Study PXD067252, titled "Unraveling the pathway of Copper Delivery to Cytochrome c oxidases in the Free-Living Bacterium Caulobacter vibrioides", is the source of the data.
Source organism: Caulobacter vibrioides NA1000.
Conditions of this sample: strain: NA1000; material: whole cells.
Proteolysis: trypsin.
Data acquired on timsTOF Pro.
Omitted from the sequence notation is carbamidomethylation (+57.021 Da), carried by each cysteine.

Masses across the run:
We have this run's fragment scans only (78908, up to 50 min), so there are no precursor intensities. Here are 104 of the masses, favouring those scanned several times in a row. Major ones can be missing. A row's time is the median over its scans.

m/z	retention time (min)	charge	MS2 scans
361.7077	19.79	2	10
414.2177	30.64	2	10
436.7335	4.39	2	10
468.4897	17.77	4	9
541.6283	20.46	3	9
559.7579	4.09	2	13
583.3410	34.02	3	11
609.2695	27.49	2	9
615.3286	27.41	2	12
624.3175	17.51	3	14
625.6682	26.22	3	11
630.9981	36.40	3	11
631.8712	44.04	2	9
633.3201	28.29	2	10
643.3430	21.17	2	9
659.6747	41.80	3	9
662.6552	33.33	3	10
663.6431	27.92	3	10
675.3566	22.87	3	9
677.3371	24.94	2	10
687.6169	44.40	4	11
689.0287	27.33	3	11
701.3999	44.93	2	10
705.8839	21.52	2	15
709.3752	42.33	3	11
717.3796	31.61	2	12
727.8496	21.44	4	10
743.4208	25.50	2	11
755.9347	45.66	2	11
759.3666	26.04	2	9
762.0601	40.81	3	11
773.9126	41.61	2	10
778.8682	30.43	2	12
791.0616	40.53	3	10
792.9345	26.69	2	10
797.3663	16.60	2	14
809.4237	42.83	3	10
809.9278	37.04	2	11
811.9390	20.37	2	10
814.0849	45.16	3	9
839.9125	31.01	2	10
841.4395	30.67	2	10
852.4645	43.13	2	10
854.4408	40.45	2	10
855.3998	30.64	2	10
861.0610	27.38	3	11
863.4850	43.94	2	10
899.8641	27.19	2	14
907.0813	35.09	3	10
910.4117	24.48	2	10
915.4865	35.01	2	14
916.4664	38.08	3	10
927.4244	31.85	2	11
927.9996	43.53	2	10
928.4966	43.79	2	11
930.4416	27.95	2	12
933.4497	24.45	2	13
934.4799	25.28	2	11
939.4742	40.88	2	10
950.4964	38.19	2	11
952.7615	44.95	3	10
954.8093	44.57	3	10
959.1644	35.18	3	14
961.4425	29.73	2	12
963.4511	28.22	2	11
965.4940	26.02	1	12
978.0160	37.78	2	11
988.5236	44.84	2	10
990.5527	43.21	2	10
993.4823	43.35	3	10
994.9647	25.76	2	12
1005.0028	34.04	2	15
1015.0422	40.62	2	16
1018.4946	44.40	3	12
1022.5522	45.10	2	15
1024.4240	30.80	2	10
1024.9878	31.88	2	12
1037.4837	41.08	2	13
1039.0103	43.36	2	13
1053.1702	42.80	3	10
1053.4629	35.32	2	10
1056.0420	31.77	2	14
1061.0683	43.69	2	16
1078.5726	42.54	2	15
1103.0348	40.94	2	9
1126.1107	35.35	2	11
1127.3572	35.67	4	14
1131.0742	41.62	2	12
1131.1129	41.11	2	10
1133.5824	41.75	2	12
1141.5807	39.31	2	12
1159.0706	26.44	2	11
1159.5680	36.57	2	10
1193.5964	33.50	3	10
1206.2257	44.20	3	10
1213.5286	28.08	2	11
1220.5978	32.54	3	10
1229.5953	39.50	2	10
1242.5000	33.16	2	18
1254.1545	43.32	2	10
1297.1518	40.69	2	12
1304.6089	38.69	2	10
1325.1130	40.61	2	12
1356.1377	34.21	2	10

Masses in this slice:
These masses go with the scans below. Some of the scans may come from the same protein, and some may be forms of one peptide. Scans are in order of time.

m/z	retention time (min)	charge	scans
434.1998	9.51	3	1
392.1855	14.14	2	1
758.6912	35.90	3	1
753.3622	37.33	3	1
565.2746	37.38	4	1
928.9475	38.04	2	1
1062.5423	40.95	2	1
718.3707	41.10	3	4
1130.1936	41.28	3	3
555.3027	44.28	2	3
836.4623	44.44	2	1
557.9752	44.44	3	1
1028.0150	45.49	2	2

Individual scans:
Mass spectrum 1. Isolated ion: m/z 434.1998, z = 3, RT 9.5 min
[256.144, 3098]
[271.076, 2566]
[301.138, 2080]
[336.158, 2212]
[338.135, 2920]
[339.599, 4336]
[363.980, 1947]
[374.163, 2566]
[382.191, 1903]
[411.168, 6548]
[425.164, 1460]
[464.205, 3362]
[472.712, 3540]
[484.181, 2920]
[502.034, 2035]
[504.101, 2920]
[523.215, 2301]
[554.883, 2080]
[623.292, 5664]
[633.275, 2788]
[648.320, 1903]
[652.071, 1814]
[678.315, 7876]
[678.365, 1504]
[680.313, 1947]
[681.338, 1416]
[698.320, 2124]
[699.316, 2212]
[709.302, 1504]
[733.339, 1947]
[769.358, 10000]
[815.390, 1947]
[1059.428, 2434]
Likeliest peptide: AAVDEHGSGSGGTR
Conf.: 90%
From: 5-aminolevulinate synthase (CCNA_01417, A0A0H3C6H4)
Peaks accounted for: 464.21 -> y10-NH3++; 472.71 -> y10++; 678.32 -> y8; 680.31 -> b7; 815.39 -> y9; 1059.43 -> y11

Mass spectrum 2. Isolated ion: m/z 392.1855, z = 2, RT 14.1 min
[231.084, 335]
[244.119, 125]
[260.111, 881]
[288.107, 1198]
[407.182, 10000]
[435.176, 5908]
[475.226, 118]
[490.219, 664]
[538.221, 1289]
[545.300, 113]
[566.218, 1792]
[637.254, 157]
Likeliest peptide: no reliable match

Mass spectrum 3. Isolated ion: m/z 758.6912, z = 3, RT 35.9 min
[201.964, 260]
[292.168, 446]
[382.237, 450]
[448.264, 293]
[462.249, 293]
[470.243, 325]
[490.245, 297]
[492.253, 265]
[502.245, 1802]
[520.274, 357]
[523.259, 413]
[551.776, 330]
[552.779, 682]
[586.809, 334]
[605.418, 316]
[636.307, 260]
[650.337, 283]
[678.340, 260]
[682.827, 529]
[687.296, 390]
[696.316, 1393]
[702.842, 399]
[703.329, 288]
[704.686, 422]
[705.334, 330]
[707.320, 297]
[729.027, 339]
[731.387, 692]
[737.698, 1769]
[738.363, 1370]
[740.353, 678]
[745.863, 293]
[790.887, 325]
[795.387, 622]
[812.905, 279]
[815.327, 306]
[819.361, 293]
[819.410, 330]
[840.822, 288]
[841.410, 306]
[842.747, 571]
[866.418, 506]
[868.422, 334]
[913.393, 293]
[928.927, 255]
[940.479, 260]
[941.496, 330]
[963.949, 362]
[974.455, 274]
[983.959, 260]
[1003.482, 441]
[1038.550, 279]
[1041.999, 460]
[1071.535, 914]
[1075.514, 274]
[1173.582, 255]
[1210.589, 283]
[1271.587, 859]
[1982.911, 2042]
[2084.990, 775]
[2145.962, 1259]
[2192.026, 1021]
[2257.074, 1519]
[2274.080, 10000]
Likeliest peptide: KYGAMTYLDEVHAVGM(ox)YGPR
Conf.: 90%
From: 5-aminolevulinate synthase (CCNA_01417, A0A0H3C6H4)
Peaks accounted for: 292.17 -> b2; 470.24 -> y9-CH4SO++; 492.25 -> y4; 502.25 -> y9++; 551.78 -> y10++; 636.31 -> b11++; 696.32 -> y6; 731.39 -> y7-CH4SO; 740.35 -> b13++; 795.39 -> y7; 866.42 -> y8; 1003.48 -> y9; 1038.55 -> y10-CH4SO; 1271.59 -> b11; 1982.91 -> y18; 2145.96 -> y19; 2274.08 -> precursor

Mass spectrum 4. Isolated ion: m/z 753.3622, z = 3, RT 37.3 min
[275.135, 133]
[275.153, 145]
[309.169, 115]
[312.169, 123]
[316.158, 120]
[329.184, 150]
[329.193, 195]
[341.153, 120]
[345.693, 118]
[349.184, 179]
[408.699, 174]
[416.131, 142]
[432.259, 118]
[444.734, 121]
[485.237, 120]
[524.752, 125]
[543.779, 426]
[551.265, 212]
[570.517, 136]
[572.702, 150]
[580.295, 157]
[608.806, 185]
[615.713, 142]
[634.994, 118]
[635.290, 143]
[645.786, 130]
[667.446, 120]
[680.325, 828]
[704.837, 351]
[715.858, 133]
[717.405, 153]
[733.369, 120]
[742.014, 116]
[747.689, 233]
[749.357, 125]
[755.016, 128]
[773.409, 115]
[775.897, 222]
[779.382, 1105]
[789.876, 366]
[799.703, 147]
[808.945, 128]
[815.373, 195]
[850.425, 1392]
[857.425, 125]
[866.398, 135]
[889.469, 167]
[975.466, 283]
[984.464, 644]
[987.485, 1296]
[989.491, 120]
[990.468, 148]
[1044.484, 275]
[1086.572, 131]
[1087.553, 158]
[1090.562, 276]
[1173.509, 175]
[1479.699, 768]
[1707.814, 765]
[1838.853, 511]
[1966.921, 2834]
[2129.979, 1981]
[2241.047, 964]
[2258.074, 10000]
Relative to scan 3, the neutral mass is about 15.99 Da lighter. Moved by the same mass, divided by the ion's charge: that scan's y6 to 680.33, y7 to 779.38, y8 to 850.43, y9 to 987.49, y10++ to 543.78.
Likeliest peptide: KYGAMTYLDEVHAVGMYGPR
Conf.: 99%
From: 5-aminolevulinate synthase (CCNA_01417, A0A0H3C6H4)
Peaks accounted for: 275.14 -> b2-NH3; 312.17 -> y3-NH3; 329.19 -> y3; 349.18 -> b3; 543.78 -> y10++; 551.27 -> b5; 635.29 -> b6-NH3; 680.33 -> y6; 704.84 -> b12++; 747.69 -> precursor-NH3+++; 779.38 -> y7; 789.88 -> b14++; 815.37 -> b7; 850.43 -> y8; 987.49 -> y9; 1479.70 -> b13; 1707.81 -> y15; 1838.85 -> y16; 1966.92 -> y18; 2129.98 -> y19; 2258.07 -> precursor

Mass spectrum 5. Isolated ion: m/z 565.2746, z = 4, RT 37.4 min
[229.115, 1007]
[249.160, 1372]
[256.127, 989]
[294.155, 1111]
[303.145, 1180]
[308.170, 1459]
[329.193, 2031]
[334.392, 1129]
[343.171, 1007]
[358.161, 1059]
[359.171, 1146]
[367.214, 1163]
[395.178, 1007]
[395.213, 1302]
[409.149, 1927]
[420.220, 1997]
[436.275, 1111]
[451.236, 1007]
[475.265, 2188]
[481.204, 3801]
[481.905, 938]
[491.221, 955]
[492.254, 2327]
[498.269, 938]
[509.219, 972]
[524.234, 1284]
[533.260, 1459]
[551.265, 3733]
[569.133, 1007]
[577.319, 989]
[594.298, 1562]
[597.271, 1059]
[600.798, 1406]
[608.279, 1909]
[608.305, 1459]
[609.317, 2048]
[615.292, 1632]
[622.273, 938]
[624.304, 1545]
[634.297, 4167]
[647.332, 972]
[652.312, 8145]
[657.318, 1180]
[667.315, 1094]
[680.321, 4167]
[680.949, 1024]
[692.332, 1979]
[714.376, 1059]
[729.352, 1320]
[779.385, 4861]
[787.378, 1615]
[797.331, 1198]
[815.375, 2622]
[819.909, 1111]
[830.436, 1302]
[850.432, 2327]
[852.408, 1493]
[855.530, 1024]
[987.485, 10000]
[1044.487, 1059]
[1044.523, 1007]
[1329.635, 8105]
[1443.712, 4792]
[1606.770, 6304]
Same neutral mass as scan 4, at another charge and at about the same time. Recurring here: scan 4's b5, b7, y3, y6, y7, y8 and y9.
Likeliest peptide: KYGAMTYLDEVHAVGMYGPR
Conf.: 99%
From: 5-aminolevulinate synthase (CCNA_01417, A0A0H3C6H4)
Peaks accounted for: 308.17 -> internal-VHA; 329.19 -> y3; 358.16 -> internal-LDE; 420.22 -> b4; 481.20 -> internal-DEVH; 481.91 -> y13+++; 492.25 -> y4; 533.26 -> b5-H2O; 551.27 -> b5; 608.31 -> y11++; 634.30 -> b6-H2O; 652.31 -> b6; 680.32 -> y6; 779.39 -> y7; 787.38 -> a7; 815.38 -> b7; 850.43 -> y8; 987.49 -> y9; 1443.71 -> y13; 1606.77 -> y14

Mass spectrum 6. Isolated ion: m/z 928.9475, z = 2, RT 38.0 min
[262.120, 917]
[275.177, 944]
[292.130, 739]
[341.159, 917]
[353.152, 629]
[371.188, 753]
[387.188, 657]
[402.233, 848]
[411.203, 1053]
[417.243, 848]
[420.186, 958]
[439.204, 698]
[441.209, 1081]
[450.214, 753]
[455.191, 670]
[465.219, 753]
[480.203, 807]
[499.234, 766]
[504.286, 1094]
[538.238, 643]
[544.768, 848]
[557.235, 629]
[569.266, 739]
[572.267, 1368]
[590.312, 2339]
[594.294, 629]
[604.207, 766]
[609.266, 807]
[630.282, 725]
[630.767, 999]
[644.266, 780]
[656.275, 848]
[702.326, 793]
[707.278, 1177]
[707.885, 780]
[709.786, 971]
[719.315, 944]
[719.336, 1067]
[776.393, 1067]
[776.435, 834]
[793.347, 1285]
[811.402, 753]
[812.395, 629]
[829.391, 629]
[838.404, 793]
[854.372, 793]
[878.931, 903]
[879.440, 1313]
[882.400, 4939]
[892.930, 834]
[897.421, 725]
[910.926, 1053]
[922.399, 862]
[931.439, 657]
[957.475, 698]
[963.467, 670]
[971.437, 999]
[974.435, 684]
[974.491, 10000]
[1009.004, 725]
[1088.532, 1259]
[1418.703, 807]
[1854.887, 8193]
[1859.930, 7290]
Likeliest peptide: unknown
Part of the spectrum fits: AYFGSELNPTWSEQVK (2+), giving 590.31 -> y5; 776.39 -> y6; 882.40 -> b8; 974.49 -> y8; 1088.53 -> y9

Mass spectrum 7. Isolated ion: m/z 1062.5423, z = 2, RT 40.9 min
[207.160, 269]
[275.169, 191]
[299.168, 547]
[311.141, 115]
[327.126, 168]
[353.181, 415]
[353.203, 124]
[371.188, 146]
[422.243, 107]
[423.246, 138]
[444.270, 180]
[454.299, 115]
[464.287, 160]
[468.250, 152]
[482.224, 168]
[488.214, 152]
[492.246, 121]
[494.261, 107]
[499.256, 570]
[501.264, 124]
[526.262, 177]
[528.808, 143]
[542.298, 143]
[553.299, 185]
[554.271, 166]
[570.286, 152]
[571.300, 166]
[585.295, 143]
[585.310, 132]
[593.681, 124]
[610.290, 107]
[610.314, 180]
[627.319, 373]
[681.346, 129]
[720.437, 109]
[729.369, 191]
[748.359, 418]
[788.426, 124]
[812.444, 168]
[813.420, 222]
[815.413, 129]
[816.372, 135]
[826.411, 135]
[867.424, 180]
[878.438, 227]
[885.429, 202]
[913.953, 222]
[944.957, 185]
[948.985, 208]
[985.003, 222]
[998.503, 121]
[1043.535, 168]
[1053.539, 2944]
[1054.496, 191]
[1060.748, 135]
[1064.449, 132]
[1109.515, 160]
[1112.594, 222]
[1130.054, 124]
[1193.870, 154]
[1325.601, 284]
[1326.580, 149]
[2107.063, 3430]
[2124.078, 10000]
Likeliest peptide: QVAAEAGVDTALIHYYFGAK
Conf.: 99%
From: TetR-family transcriptional regulator (CCNA_00337, A0A0H3C524)
Peaks accounted for: 275.17 -> y3; 299.17 -> b3; 353.18 -> b4-NH3; 422.24 -> y4; 482.22 -> b5-NH3; 499.26 -> b5; 542.30 -> a6; 570.29 -> b6; 585.31 -> y5; 610.29 -> b7-NH3; 627.32 -> b7; 748.36 -> y6; 813.42 -> y15++; 885.43 -> y7; 944.96 -> b18-H2O++; 948.99 -> y18++; 998.50 -> y8; 1053.54 -> precursor-H2O++; 2124.08 -> precursor

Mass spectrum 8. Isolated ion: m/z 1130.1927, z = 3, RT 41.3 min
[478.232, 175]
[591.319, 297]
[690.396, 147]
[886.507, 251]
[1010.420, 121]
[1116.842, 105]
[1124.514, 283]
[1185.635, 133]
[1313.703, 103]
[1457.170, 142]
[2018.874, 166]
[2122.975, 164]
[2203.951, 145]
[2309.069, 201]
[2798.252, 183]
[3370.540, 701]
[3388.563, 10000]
Likeliest peptide: QDGSEHEVVVWCSNDYLGQGQNPVVLEAMK
Conf.: 90%
From: 5-aminolevulinate synthase (CCNA_01417, A0A0H3C6H4)
Peaks accounted for: 478.23 -> y4; 591.32 -> y5; 690.40 -> y6; 886.51 -> y8; 1124.51 -> precursor-NH3+++; 1185.64 -> y11; 1313.70 -> y12; 2018.87 -> b17; 2122.98 -> y19; 2203.95 -> b19; 2309.07 -> y20; 2798.25 -> b25; 3388.56 -> precursor

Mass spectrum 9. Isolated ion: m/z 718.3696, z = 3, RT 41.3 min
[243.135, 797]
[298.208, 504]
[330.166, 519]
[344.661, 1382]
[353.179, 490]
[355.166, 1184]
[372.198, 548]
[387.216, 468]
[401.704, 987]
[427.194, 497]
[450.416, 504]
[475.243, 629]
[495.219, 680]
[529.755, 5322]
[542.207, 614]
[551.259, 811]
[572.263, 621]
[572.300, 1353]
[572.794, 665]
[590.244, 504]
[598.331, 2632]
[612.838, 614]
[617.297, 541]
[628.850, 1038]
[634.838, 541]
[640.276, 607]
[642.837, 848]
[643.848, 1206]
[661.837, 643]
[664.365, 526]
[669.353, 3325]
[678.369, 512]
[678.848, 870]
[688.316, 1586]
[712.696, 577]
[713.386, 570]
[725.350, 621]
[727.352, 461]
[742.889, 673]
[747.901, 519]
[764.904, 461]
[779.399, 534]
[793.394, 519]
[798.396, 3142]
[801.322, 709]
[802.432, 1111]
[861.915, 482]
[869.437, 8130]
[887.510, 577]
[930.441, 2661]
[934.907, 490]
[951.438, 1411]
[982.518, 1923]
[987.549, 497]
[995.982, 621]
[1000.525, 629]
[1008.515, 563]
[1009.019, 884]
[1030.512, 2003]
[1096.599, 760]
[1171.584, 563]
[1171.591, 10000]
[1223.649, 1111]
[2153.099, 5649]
Likeliest peptide: HNDLAHLEQLLAEAPADAPK
Conf.: 99%
From: 5-aminolevulinate synthase (CCNA_01417, A0A0H3C6H4)
Peaks accounted for: 243.14 -> internal-LE; 344.66 -> b6++; 529.76 -> b9++; 551.26 -> b5; 598.33 -> y6; 642.84 -> b11++; 669.35 -> y7; 678.37 -> b12++; 688.32 -> b6; 712.70 -> precursor-NH3+++; 742.89 -> b13++; 798.40 -> y8; 869.44 -> y9; 930.44 -> b8; 982.52 -> y10; 1008.52 -> y19++; 1009.02 -> y19++ isotope; 1171.58 -> b10; 1223.65 -> y12; 2153.10 -> precursor

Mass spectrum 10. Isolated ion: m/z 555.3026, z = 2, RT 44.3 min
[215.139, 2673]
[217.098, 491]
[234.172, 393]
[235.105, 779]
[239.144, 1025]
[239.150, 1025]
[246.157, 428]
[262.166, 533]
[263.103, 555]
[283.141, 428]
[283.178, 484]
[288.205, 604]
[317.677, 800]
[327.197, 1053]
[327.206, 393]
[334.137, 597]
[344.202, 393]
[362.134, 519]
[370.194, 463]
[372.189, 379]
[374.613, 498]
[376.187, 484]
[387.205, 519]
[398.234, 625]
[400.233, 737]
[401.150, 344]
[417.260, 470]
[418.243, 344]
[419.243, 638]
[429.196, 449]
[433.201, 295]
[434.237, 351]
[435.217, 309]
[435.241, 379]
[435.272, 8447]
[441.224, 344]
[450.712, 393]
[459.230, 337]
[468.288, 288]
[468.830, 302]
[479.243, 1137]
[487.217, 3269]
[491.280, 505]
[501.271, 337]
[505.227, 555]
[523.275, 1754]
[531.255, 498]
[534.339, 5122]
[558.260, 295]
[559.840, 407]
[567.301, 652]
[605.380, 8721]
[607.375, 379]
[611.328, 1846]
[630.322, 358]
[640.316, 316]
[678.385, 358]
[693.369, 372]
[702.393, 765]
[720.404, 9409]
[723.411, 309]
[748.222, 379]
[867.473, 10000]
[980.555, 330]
Likeliest peptide: ELFDAVFLR
Conf.: 99%
From: TetR-family transcriptional regulator (CCNA_00337, A0A0H3C524)
Peaks accounted for: 215.14 -> a2; 235.11 -> internal-FD-CO; 263.10 -> internal-FD; 288.21 -> y2; 334.14 -> internal-FDA; 372.19 -> b3-H2O; 376.19 -> internal-LFD; 417.26 -> y3-H2O; 418.24 -> y3-NH3; 434.24 -> y7++; 435.27 -> y3; 487.22 -> b4-H2O; 505.23 -> b4; 534.34 -> y4; 558.26 -> b5-H2O; 605.38 -> y5; 702.39 -> y6-H2O; 720.40 -> y6; 867.47 -> y7; 980.56 -> y8

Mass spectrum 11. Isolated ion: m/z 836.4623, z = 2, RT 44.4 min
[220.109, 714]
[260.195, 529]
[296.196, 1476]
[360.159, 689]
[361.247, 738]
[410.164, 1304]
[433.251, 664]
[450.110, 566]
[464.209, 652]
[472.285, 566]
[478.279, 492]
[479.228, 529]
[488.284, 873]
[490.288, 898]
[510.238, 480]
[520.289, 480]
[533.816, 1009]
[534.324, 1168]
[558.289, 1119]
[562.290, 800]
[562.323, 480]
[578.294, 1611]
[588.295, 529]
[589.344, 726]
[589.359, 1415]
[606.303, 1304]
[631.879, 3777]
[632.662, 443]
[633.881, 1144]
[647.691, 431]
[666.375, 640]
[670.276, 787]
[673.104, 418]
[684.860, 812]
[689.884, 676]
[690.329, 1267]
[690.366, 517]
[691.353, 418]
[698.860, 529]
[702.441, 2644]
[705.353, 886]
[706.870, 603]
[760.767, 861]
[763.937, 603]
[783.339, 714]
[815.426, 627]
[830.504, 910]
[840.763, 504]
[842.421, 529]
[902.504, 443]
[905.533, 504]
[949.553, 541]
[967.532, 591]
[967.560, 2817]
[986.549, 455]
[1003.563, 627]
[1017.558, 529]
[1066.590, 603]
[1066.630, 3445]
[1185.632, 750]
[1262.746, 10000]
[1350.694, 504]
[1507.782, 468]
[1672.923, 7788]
Likeliest peptide: FFDPVVHQLVETLK
Conf.: 99%
From: TetR-family transcriptional regulator (CCNA_00337, A0A0H3C524)
Peaks accounted for: 260.20 -> y2; 296.20 -> internal-PVV; 360.16 -> internal-FDP; 361.25 -> y3; 410.16 -> b3; 472.29 -> y4-H2O; 478.28 -> internal-VHQL; 490.29 -> y4; 533.82 -> y9++; 578.29 -> a5; 589.36 -> y5; 606.30 -> b5; 631.88 -> y11++; 702.44 -> y6; 705.35 -> b6; 706.87 -> b12++; 830.50 -> y7; 842.42 -> b7; 949.55 -> y8-H2O; 967.56 -> y8; 1066.63 -> y9; 1262.75 -> y11; 1507.78 -> b13-H2O

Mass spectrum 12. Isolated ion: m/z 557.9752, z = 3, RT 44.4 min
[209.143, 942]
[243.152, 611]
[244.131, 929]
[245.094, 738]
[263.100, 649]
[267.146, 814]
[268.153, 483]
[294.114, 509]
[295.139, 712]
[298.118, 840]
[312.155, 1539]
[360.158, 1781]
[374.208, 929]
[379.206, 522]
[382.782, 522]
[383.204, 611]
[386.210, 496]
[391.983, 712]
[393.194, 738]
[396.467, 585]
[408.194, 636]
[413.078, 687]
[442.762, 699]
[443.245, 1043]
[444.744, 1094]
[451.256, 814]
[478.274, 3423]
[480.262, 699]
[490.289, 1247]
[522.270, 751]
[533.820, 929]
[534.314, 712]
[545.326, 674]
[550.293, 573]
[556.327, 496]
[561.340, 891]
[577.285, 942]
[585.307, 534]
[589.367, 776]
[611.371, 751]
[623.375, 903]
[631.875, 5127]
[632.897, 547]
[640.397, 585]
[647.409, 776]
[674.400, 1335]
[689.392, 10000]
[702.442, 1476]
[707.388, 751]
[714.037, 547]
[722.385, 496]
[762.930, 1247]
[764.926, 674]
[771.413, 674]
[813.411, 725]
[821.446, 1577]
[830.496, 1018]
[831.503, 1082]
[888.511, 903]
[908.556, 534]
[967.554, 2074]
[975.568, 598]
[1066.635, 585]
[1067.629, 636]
Same neutral mass as scan 11, in a different charge state and at about the same time. Shared peaks include scan 11's y4, y5, y6, y7, y8, y9, y9++ and y11++.
Likeliest peptide: FFDPVVHQLVETLK
Conf.: 99%
From: TetR-family transcriptional regulator (CCNA_00337, A0A0H3C524)
Peaks accounted for: 267.15 -> a2; 295.14 -> b2; 312.16 -> internal-DPV; 360.16 -> internal-FDP; 490.29 -> y4; 533.82 -> y9++; 589.37 -> y5; 623.38 -> y11-NH3++; 631.88 -> y11++; 674.40 -> internal-PVVHQL; 689.39 -> y12++; 702.44 -> y6; 762.93 -> y13++; 830.50 -> y7; 831.50 -> y7 isotope; 967.55 -> y8; 1066.64 -> y9; 1067.63 -> y9 isotope

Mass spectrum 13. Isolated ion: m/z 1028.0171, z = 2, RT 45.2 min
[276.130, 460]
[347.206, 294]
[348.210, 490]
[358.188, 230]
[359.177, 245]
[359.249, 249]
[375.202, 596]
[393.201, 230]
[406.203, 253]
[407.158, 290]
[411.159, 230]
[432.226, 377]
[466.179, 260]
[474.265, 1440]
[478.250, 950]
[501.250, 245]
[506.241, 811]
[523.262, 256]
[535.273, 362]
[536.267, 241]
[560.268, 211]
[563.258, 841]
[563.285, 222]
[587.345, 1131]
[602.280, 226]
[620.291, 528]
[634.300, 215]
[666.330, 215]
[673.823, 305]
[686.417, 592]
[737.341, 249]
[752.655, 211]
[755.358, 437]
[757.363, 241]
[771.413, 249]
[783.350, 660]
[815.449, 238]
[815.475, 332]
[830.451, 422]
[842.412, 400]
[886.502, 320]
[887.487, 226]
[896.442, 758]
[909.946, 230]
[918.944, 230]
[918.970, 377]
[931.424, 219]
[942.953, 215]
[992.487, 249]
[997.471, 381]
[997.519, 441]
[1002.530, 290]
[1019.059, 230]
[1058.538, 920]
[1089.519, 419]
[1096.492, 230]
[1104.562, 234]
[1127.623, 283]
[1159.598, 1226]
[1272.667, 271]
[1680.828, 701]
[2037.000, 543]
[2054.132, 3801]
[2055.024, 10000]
Likeliest peptide: AFGVMGGYITGDAEVIDAIR
Conf.: 99%
From: 5-aminolevulinate synthase (CCNA_01417, A0A0H3C6H4)
Peaks accounted for: 276.13 -> b3; 347.21 -> a4; 375.20 -> b4; 474.27 -> y4; 478.25 -> a5; 506.24 -> b5; 563.26 -> b6; 587.35 -> y5; 602.28 -> b7-H2O; 620.29 -> b7; 686.42 -> y6; 783.35 -> b8; 815.48 -> y7; 886.50 -> y8; 896.44 -> b9; 909.95 -> y18-H2O++; 918.97 -> y18++; 992.49 -> y19++; 997.47 -> b10; 1058.54 -> y10; 1159.60 -> y11; 1272.67 -> y12; 1680.83 -> y16; 2055.02 -> precursor

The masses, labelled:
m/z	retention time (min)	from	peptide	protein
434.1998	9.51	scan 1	AAVDEHGSGSGGTR	5-aminolevulinate synthase (A0A0H3C6H4)
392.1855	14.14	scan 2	not assigned	-
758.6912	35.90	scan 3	KYGAMTYLDEVHAVGM(ox)YGPR	5-aminolevulinate synthase (A0A0H3C6H4)
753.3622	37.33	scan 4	KYGAMTYLDEVHAVGMYGPR	5-aminolevulinate synthase (A0A0H3C6H4)
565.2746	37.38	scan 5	KYGAMTYLDEVHAVGMYGPR	5-aminolevulinate synthase (A0A0H3C6H4)
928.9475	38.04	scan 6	not assigned	-
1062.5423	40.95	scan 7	QVAAEAGVDTALIHYYFGAK	TetR-family transcriptional regulator (A0A0H3C524)
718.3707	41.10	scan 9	HNDLAHLEQLLAEAPADAPK	5-aminolevulinate synthase (A0A0H3C6H4)
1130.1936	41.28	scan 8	QDGSEHEVVVWCSNDYLGQGQNPVVLEAMK	5-aminolevulinate synthase (A0A0H3C6H4)
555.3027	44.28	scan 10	ELFDAVFLR	TetR-family transcriptional regulator (A0A0H3C524)
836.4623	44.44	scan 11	FFDPVVHQLVETLK	TetR-family transcriptional regulator (A0A0H3C524)
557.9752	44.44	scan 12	FFDPVVHQLVETLK	TetR-family transcriptional regulator (A0A0H3C524)
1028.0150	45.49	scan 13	AFGVMGGYITGDAEVIDAIR	5-aminolevulinate synthase (A0A0H3C6H4)

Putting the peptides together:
- Scans 1, 3, 4, 5, 8, 9 and 13: 5 peptides of 5-aminolevulinate synthase (CCNA_01417, A0A0H3C6H4). These scans cover residues 41-84, 161-180, 206-225 and 249-268 of its 408 residues.
- Scans 7, 10, 11 and 12: 3 peptides of TetR-family transcriptional regulator (CCNA_00337, A0A0H3C524). These scans cover residues 48-67, 69-77 and 149-162 of its 236 residues.